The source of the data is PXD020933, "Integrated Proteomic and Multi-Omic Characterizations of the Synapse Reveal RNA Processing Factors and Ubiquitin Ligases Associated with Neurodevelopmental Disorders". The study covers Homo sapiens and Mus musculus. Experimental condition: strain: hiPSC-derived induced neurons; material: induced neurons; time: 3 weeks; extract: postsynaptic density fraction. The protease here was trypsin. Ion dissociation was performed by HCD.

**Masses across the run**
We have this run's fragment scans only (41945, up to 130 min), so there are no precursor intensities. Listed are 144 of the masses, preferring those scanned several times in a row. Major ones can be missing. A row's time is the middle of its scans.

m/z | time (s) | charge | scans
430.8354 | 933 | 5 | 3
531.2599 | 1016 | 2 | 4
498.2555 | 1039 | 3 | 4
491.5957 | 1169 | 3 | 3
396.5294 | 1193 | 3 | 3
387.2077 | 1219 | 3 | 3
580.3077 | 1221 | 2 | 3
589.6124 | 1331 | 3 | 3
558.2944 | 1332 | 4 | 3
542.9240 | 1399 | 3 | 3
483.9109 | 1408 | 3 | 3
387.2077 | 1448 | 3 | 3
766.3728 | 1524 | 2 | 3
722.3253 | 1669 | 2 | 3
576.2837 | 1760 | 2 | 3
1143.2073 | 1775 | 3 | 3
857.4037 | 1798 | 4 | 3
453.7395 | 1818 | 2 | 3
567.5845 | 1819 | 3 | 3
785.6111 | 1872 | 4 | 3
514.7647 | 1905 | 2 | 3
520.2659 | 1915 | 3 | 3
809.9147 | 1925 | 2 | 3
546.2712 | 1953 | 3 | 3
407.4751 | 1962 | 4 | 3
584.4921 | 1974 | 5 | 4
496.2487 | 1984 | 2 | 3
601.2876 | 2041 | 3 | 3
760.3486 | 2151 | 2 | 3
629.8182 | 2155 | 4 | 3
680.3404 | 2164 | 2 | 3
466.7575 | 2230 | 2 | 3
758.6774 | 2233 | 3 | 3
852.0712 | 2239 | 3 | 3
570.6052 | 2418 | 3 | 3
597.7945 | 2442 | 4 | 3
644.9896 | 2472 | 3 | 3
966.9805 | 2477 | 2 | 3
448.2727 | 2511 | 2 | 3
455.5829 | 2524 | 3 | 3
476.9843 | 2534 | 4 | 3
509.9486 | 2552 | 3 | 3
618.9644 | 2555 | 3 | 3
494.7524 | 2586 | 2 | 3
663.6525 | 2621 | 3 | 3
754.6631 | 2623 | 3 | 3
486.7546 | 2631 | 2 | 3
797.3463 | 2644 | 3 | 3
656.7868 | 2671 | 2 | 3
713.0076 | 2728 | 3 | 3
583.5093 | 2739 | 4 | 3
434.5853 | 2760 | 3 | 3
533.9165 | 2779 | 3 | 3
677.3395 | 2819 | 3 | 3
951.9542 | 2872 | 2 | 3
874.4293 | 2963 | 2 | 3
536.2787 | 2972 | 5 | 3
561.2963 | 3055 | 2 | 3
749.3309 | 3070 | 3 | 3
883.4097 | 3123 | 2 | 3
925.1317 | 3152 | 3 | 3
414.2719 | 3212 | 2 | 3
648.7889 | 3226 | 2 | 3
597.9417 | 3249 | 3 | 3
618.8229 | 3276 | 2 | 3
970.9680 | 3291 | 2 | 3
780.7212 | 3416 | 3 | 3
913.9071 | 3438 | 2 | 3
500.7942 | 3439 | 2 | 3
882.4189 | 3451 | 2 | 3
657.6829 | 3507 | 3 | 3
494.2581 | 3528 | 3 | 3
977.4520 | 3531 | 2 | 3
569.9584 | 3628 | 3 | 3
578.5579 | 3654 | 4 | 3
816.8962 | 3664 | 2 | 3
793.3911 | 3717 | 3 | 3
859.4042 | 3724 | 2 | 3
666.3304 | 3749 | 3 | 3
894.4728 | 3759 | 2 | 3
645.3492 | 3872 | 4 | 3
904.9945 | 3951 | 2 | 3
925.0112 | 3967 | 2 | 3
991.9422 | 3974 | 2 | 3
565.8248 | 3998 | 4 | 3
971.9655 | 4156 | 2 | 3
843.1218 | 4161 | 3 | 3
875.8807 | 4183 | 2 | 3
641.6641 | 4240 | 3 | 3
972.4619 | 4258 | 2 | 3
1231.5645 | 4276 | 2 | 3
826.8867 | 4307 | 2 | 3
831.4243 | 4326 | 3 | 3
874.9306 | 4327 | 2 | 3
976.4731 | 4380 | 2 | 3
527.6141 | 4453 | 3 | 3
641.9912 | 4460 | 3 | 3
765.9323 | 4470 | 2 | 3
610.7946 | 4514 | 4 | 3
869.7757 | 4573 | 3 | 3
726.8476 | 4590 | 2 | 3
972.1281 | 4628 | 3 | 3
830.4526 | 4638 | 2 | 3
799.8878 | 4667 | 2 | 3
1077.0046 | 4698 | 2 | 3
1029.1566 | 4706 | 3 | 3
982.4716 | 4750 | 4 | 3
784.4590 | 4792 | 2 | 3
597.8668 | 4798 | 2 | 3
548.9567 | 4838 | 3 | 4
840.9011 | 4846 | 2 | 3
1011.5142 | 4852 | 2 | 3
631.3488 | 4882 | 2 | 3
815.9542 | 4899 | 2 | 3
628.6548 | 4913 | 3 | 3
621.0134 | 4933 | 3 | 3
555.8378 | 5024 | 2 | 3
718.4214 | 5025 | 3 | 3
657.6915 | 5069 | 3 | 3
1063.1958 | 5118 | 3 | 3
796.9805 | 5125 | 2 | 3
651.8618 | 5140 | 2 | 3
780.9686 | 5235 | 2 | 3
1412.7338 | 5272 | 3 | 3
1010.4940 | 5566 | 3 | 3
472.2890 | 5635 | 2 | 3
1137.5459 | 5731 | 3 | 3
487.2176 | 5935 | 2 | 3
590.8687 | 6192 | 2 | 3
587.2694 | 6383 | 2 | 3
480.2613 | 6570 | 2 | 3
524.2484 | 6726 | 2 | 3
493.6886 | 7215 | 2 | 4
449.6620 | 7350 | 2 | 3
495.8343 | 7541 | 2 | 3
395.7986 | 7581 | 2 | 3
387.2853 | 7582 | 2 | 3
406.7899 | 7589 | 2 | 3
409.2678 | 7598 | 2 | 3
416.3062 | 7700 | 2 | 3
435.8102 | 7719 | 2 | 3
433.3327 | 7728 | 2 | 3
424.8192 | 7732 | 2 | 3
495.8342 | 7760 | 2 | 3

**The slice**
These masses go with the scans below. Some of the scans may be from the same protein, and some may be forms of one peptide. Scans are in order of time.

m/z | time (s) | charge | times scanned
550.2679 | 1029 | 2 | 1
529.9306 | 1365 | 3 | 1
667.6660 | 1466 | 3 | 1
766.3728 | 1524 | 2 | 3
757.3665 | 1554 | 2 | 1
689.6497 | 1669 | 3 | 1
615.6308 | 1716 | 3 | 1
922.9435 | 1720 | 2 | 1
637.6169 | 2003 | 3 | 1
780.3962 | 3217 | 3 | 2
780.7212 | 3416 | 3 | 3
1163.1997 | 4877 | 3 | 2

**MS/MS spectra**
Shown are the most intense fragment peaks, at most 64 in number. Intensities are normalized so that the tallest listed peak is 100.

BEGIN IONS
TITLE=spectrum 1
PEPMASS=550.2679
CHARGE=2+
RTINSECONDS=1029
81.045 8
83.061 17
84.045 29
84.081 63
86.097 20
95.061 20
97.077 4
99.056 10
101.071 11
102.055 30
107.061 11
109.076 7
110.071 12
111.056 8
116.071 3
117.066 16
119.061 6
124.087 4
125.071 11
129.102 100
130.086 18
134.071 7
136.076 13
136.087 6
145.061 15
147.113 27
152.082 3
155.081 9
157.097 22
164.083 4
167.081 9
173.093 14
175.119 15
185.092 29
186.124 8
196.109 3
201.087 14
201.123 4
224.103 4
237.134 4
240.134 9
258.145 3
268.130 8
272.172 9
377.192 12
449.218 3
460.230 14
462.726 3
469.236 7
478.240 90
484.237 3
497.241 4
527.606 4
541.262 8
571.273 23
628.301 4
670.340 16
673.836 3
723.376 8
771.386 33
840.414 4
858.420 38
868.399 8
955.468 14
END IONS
First choice: GSPSTVSSSYK
Conf.: 99%
Close rivals: none found
Source protein: Neurofilament medium polypeptide (NEFM, P07197)
Fragment annotation: 147.113 -> y1, 484.237 -> y4, 571.273 -> y5, 670.340 -> y6, 771.386 -> y7, 858.420 -> y8, 955.468 -> y9, 478.240 -> y9++, 145.061 -> b2, 129.102 -> y1-H2O, 130.086 -> y1-NH3, 377.192 -> y7-H2O++, 840.414 -> y8-H2O, 469.236 -> y9-H2O++, 224.103 -> b3-H2O, 117.066 -> a2, 541.262 -> parent-H2O++, 84.081 -> immonium K-NH3, 136.076 -> immonium Y

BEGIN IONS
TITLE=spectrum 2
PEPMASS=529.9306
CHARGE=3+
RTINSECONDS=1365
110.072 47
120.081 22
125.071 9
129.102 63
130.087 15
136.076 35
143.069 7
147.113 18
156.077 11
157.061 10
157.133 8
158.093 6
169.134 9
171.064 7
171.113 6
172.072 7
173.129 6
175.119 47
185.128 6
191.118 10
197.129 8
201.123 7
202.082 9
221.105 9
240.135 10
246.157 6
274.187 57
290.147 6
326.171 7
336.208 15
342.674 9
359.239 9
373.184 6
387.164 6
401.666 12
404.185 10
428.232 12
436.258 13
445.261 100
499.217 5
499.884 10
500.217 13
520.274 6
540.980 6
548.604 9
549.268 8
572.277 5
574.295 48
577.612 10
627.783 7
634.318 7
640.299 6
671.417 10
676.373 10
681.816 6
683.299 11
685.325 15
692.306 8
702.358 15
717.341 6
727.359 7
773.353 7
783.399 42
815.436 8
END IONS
First choice: SNEK[+57.0215]EQLQGLNDR
Conf.: 55%
Close rivals: [+57.0215]-SNEKEQLQGLNDR, probability 5%; SNE[+57.0215]KEQLQGLNDR, probability 5%; SNEKE[+57.0215]QLQGLNDR, probability 5%
Source protein: Neurofilament medium polypeptide (NEFM, P07197), if the peptide is right
Fragment annotation under the best match: 175.119 -> y1, 290.147 -> y2, 404.185 -> y3, 574.295 -> y5, 702.358 -> y6, 815.436 -> y7, 202.082 -> b2, 773.353 -> b6, 158.093 -> y1-NH3, 387.164 -> y3-NH3, 685.325 -> y6-NH3, 342.674 -> y6-H2O++, 499.217 -> b4-NH3

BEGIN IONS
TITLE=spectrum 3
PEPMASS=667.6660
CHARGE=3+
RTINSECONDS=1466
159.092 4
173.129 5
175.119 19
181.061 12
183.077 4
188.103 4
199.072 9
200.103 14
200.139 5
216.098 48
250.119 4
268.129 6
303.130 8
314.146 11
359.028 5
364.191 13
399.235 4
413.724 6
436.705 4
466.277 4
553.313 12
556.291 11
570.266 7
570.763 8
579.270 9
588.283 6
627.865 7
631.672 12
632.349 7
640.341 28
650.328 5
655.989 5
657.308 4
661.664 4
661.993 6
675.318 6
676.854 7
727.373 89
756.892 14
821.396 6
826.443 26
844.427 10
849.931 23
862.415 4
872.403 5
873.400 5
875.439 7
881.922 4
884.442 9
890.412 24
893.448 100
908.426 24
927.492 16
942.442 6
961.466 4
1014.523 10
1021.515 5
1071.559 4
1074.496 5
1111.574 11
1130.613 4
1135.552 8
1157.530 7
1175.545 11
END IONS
First choice: SQSWSR[+14.0157]GSPSTVSSSYKR
Conf.: 85%
Close rivals: none found
Source protein: Neurofilament medium polypeptide (NEFM, P07197)
Fragment annotation: 175.119 -> y1, 466.277 -> y3, 553.313 -> y4, 640.341 -> y5, 727.373 -> y6, 364.191 -> y6++, 826.443 -> y7, 413.724 -> y7++, 927.492 -> y8, 1014.523 -> y9, 1111.574 -> y10, 556.291 -> y10++, 756.892 -> y14++, 849.931 -> y15++, 893.448 -> y16++, 216.098 -> b2, 303.130 -> b3, 890.412 -> b8, 1074.496 -> b10, 1175.545 -> b11, 884.442 -> y16-H2O++, 199.072 -> b2-NH3, 872.403 -> b8-H2O, 436.705 -> b8-H2O++, 1157.530 -> b11-H2O, 579.270 -> b11-H2O++, 188.103 -> a2, 862.415 -> a8, 661.664 -> parent-H2O+++, 661.993 -> parent-NH3+++, 159.092 -> immonium W, 873.400 -> b8-H2O iso1

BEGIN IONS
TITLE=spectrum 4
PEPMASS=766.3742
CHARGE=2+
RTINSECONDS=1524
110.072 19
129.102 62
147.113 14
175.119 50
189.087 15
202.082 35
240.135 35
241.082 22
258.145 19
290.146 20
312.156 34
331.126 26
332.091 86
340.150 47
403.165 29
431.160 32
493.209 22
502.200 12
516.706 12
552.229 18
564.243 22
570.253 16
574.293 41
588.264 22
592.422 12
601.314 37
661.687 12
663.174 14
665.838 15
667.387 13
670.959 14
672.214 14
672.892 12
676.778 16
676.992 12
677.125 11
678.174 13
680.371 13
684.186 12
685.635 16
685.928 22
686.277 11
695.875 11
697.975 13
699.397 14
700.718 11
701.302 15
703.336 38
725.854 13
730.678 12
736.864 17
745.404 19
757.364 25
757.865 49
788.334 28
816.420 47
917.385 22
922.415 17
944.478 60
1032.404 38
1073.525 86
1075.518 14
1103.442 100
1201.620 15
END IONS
First choice: SNEKEQLQ[+0.9840]GLNDR
Conf.: 98%
Close rivals: none found
Source protein: Neurofilament medium polypeptide (NEFM, P07197)
Fragment annotation: 175.119 -> y1, 290.146 -> y2, 574.293 -> y5, 703.336 -> y6, 816.420 -> y7, 944.478 -> y8, 1073.525 -> y9, 1201.620 -> y10, 601.314 -> y10++, 665.838 -> y11++, 202.082 -> b2, 331.126 -> b3, 588.264 -> b5, 570.253 -> b5-H2O, 757.364 -> parent-H2O++, 757.865 -> parent-NH3++

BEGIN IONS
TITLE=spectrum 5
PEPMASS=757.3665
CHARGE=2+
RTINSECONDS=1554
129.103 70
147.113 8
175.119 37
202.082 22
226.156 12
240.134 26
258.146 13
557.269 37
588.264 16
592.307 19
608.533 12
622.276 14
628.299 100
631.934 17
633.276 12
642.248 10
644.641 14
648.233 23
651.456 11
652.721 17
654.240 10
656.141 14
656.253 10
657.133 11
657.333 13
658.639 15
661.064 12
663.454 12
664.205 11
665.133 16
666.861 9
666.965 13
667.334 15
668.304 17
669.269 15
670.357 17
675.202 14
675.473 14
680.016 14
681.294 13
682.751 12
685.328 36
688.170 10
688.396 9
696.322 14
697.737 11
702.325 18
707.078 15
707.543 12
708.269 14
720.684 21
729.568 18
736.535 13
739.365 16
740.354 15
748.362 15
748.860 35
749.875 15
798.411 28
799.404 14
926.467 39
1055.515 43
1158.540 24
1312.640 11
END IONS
Compared with scan 4, this peptide measures about 18.02 Da lighter. The peaks in common include that scan's b2, b5 and y1. Moved by the same mass, divided by the ion's charge: that scan's y6 to 685.328, y7 to 798.411, y8 to 926.467, y9 to 1055.515, y10++ to 592.307.
First choice: SNEKEQLQGLN[-17.0265]DR
Conf.: 70%
Close rivals: none found
Source protein: Neurofilament medium polypeptide (NEFM, P07197), if the peptide is right
Fragment annotation: 175.119 -> y1, 557.269 -> y5, 685.328 -> y6, 798.411 -> y7, 926.467 -> y8, 1055.515 -> y9, 592.307 -> y10++, 1312.640 -> y11, 202.082 -> b2, 588.264 -> b5, 668.304 -> y6-NH3, 748.362 -> parent-H2O++, 748.860 -> parent-NH3++

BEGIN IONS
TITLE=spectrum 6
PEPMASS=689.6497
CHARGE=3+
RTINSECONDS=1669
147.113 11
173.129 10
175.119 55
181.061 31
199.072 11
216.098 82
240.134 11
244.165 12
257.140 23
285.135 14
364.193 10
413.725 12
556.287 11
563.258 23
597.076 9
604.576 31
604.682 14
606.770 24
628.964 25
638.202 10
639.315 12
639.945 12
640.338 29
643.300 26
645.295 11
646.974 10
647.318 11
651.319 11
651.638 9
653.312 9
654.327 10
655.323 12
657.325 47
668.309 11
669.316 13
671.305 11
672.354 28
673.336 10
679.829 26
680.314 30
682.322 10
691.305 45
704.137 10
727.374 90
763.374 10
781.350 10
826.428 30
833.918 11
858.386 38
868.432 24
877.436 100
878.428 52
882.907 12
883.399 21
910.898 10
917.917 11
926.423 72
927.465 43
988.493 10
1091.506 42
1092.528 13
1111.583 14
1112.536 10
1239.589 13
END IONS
Relative to scan 3, this peptide measures about 65.95 Da heavier. Recurring here: scan 3's y1, y5, y6, y6++, y7, y7++, y10 and y10++. Moved by the same mass, divided by the ion's charge: scan 3's y15++ to 882.907, y16++ to 926.423.
First choice: SQSWSRGS[+79.9663]PSTVSSSYKR
Conf.: 75%
Close rivals: SQSWS[+79.9663]RGSPSTVSSSYKR, probability 10%
Source protein: Neurofilament medium polypeptide (NEFM, P07197)
Fragment annotation under the best match: 175.119 -> y1, 640.338 -> y5, 727.374 -> y6, 364.193 -> y6++, 826.428 -> y7, 413.725 -> y7++, 1111.583 -> y10, 556.287 -> y10++, 668.309 -> y12++, 882.907 -> y15++, 926.423 -> y16++, 216.098 -> b2, 781.350 -> y14-NH3++, 833.918 -> y15-H3PO4++, 877.436 -> y16-H3PO4++, 917.917 -> y16-NH3++, 199.072 -> b2-NH3, 858.386 -> b8-H3PO4

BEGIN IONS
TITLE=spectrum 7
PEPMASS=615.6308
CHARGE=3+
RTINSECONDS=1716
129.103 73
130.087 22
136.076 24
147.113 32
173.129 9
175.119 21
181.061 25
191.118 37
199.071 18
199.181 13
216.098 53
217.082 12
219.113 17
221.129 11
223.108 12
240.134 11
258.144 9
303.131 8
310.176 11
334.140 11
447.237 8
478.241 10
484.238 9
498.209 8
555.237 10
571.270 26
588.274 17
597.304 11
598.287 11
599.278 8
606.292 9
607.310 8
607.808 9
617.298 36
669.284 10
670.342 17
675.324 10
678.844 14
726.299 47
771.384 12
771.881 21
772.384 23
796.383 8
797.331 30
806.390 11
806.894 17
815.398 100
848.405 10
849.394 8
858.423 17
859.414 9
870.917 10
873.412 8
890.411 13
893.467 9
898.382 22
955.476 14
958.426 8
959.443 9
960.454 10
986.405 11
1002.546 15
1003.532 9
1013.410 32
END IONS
Relative to scan 3, the neutral mass is about 156.11 Da lighter. Shared peaks include that scan's b2, b3 and b8. Shifted by that mass: that scan's y3 to 310.176 (y2 here), y5 to 484.238 (y4 here), y6 to 571.270 (y5 here), y7 to 670.342 (y6 here), y8 to 771.384 (y7 here).
First choice: SQSWSR[+14.0157]GSPSTVSSSYK
Conf.: 85%
Close rivals: none found
Source protein: Neurofilament medium polypeptide (NEFM, P07197)
Fragment annotation: 147.113 -> y1, 310.176 -> y2, 484.238 -> y4, 571.270 -> y5, 670.342 -> y6, 771.384 -> y7, 858.423 -> y8, 955.476 -> y9, 478.241 -> y9++, 678.844 -> y13++, 771.881 -> y14++, 815.398 -> y15++, 216.098 -> b2, 303.131 -> b3, 890.411 -> b8, 588.274 -> b11++, 129.103 -> y1-H2O, 130.087 -> y1-NH3, 806.390 -> y15-H2O++, 870.917 -> y16-NH3++, 199.071 -> b2-NH3, 136.076 -> immonium Y, 772.384 -> y14++ iso1, 806.894 -> y15-H2O++ iso1

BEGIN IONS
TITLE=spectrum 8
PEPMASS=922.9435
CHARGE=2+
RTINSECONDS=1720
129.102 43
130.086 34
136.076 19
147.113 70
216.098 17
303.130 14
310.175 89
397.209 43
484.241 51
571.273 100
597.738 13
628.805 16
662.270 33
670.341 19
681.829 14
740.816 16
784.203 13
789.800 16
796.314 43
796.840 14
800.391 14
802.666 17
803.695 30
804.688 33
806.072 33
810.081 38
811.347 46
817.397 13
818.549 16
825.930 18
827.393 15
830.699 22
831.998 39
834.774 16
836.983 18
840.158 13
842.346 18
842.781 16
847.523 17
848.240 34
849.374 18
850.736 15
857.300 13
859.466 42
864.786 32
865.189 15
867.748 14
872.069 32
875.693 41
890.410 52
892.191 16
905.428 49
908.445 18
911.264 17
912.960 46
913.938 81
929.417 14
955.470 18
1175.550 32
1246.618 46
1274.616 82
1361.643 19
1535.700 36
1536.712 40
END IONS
Same neutral mass as scan 7, in a different charge state and at about the same time. Recurring here: that scan's b3, b8, y1, y2, y4, y5, y6 and y9.
First choice: SQSWSR[+14.0157]GSPSTVSSSYK
Conf.: 85%
Close rivals: none found
Source protein: Neurofilament medium polypeptide (NEFM, P07197)
Fragment annotation: 147.113 -> y1, 310.175 -> y2, 397.209 -> y3, 484.241 -> y4, 571.273 -> y5, 670.341 -> y6, 955.470 -> y9, 216.098 -> b2, 303.130 -> b3, 890.410 -> b8, 1175.550 -> b11, 1274.616 -> b12, 1361.643 -> b13, 1535.700 -> b15, 129.102 -> y1-H2O, 130.086 -> y1-NH3, 628.805 -> b12-H2O++, 1246.618 -> a12, 913.938 -> parent-H2O++, 136.076 -> immonium Y, 1536.712 -> b15 iso1

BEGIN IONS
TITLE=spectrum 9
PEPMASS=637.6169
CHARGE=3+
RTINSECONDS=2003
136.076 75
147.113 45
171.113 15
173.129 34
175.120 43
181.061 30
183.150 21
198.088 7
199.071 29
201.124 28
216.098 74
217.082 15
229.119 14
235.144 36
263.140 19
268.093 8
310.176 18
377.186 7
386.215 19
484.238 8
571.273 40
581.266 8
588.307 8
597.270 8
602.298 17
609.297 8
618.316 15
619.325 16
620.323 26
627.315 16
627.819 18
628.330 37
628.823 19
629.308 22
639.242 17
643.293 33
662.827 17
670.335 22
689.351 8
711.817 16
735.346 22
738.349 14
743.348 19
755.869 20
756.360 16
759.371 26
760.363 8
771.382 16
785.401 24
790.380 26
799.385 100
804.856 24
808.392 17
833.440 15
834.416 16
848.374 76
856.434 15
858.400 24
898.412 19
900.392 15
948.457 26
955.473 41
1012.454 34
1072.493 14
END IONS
Against scan 8, this peptide measures about 65.96 Da heavier. Recurring here: that scan's b2, y1, y2, y4, y5, y6 and y9.
First choice: SQSWSRGS[+79.9663]PSTVSSSYK
Conf.: 90%
Close rivals: SQSWS[+79.9663]RGSPSTVSSSYK, probability 10%
Source protein: Neurofilament medium polypeptide (NEFM, P07197)
Fragment annotation under the best match: 147.113 -> y1, 310.176 -> y2, 484.238 -> y4, 571.273 -> y5, 670.335 -> y6, 771.382 -> y7, 955.473 -> y9, 711.817 -> y13++, 804.856 -> y14++, 848.374 -> y15++, 216.098 -> b2, 662.827 -> y13-H3PO4++, 755.869 -> y14-H3PO4++, 799.385 -> y15-H3PO4++, 198.088 -> b2-H2O, 199.071 -> b2-NH3, 173.129 -> int(TV-CO), 201.124 -> int(TV), 136.076 -> immonium Y

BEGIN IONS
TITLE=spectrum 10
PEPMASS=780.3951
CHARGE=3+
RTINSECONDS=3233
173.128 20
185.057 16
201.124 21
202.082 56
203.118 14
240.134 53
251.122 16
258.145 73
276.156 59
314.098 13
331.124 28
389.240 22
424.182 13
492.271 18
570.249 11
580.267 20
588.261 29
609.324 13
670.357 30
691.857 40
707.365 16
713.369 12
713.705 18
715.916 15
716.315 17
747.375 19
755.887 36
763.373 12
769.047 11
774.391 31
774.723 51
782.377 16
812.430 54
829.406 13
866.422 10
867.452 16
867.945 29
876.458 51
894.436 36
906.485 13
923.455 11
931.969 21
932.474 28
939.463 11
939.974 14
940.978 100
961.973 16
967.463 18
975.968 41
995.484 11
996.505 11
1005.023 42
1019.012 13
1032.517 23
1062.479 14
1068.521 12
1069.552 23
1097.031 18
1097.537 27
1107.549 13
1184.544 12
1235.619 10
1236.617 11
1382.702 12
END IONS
Against scan 4, the neutral mass is about 807.43 Da heavier. The peaks in common include scan 4's b2, b3 and b5. Moved by the same mass, divided by the ion's charge: scan 4's y10++ to 1005.023 (y17++ here), y11++ to 1069.552 (y18++ here).
First choice: SNEKEQLQGLNDRFAGYIEK
Conf.: 99%
Close rivals: none found
Source protein: Neurofilament medium polypeptide (NEFM, P07197)
Fragment annotation: 276.156 -> y2, 389.240 -> y3, 609.324 -> y5, 492.271 -> y8++, 1382.702 -> y12, 691.857 -> y12++, 755.887 -> y13++, 812.430 -> y14++, 876.458 -> y15++, 940.978 -> y16++, 1005.023 -> y17++, 670.357 -> y17+++, 1069.552 -> y18++, 713.369 -> y18+++, 202.082 -> b2, 331.124 -> b3, 588.261 -> b5, 716.315 -> b6, 829.406 -> b7, 894.436 -> b16++, 975.968 -> b17++, 1032.517 -> b18++, 1097.031 -> b19++, 258.145 -> y2-H2O, 747.375 -> y13-NH3++, 867.452 -> y15-H2O++, 867.945 -> y15-NH3++, 931.969 -> y16-H2O++, 932.474 -> y16-NH3++, 996.505 -> y17-NH3++, 185.057 -> b2-NH3, 314.098 -> b3-NH3, 570.249 -> b5-H2O, 967.463 -> b17-NH3++, 774.391 -> parent-H2O+++, 774.723 -> parent-NH3+++, 713.705 -> y18+++ iso1, 1097.537 -> b19++ iso1

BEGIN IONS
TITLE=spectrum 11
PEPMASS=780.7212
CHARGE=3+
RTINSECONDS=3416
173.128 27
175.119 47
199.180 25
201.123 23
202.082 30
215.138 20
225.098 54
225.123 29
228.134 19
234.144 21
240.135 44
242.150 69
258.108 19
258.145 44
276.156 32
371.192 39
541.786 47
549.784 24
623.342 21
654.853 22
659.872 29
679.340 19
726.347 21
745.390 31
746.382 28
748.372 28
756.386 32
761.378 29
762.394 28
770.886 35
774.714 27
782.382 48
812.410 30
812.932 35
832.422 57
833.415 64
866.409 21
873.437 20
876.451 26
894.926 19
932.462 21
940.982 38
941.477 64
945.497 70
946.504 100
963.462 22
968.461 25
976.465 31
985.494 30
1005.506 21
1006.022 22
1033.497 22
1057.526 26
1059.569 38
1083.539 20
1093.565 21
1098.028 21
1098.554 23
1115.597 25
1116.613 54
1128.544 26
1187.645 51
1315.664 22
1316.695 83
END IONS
Against scan 10, this peptide measures about 0.98 Da heavier. Recurring here: scan 10's b2 and y2. Moved by the same mass, divided by the ion's charge: that scan's b16++ to 894.926, b17++ to 976.465, y13++ to 756.386, y14++ to 812.932, y16++ to 941.477.
First choice: SNEKEQLQGLN[+0.9840]DRFAGYIEK
Conf.: 80%
Close rivals: SNEKEQLQ[+0.9840]GLNDRFAGYIEK, probability 15%
Source protein: Neurofilament medium polypeptide (NEFM, P07197)
Fragment annotation under the best match: 276.156 -> y2, 1098.554 -> y9, 549.784 -> y9++, 756.386 -> y13++, 812.932 -> y14++, 941.477 -> y16++, 1005.506 -> y17++, 202.082 -> b2, 866.409 -> b15++, 894.926 -> b16++, 976.465 -> b17++, 258.145 -> y2-H2O, 932.462 -> y16-H2O++, 748.372 -> b13-H2O++, 774.714 -> parent-H2O+++, 371.192 -> int(EQL)

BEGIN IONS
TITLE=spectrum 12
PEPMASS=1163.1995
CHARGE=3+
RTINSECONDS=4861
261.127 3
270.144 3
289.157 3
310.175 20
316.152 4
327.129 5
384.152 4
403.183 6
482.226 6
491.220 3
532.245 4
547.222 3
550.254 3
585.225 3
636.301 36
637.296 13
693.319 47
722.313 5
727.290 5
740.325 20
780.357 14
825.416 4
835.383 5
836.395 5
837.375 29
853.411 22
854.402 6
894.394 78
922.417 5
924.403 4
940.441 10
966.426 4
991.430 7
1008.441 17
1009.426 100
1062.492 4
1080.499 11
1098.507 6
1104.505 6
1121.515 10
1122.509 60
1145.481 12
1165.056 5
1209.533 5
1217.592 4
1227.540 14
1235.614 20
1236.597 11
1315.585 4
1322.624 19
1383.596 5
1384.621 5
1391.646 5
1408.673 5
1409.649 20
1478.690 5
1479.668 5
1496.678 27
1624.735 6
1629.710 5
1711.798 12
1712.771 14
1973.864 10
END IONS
First choice: LAYSSAM[+15.9949]LSSAESSLDFSQSSSLLN[+0.9840]GGSGPGGDYK
Conf.: 98%
Close rivals: none found
Source protein: Neurofilament medium polypeptide (NEFM, P07197)
Fragment annotation: 310.175 -> y2, 482.226 -> y4, 636.301 -> y6, 693.319 -> y7, 780.357 -> y8, 837.375 -> y9, 894.394 -> y10, 1009.426 -> y11, 1122.509 -> y12, 1235.614 -> y13, 1322.624 -> y14, 1409.649 -> y15, 1496.678 -> y16, 1624.735 -> y17, 1711.798 -> y18, 1973.864 -> y20, 740.325 -> b7, 853.411 -> b8, 940.441 -> b9, 1098.507 -> b11, 1227.540 -> b12, 1629.710 -> b16, 991.430 -> y11-H2O, 1104.505 -> y12-H2O, 1217.592 -> y13-H2O, 1391.646 -> y15-H2O, 1478.690 -> y16-H2O, 1479.668 -> y16-NH3, 722.313 -> b7-H2O, 922.417 -> b9-H2O, 1080.499 -> b11-H2O, 1209.533 -> b12-H2O, 1383.596 -> b14-H2O, 825.416 -> a8, 261.127 -> int(M[+15.9949]L), 316.152 -> int(SLD), 327.129 -> int(PGGD), 403.183 -> int(SSLD)

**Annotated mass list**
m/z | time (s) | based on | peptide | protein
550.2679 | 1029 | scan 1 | GSPSTVSSSYK | NEFM
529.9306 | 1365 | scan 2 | SNEK[+57.0215]EQLQGLNDR (uncertain) | NEFM, if the peptide is right
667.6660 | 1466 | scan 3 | SQSWSR[+14.0157]GSPSTVSSSYKR | NEFM
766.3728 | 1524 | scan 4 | SNEKEQLQ[+0.9840]GLNDR | NEFM
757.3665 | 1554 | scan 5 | SNEKEQLQGLN[-17.0265]DR (uncertain) | NEFM, if the peptide is right
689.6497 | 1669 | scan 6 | SQSWSRGS[+79.9663]PSTVSSSYKR (site uncertain) | NEFM
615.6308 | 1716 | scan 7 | SQSWSR[+14.0157]GSPSTVSSSYK | NEFM
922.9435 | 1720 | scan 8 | SQSWSR[+14.0157]GSPSTVSSSYK | NEFM
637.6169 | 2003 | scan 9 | SQSWSRGS[+79.9663]PSTVSSSYK (site uncertain) | NEFM
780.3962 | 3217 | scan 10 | SNEKEQLQGLNDRFAGYIEK | NEFM
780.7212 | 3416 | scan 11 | SNEKEQLQGLN[+0.9840]DRFAGYIEK (site uncertain) | NEFM
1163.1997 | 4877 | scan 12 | LAYSSAM[+15.9949]LSSAESSLDFSQSSSLLN[+0.9840]GGSGPGGDYK | NEFM

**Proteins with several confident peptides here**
- Scans 1, 3, 4, 6, 7, 8, 9, 10, 11 and 12: 6 peptides of Neurofilament medium polypeptide (NEFM, P07197). These scans cover residues 37-54, 61-95 and 99-118 of its 916 residues. Scans 2 and 5 may belong here too.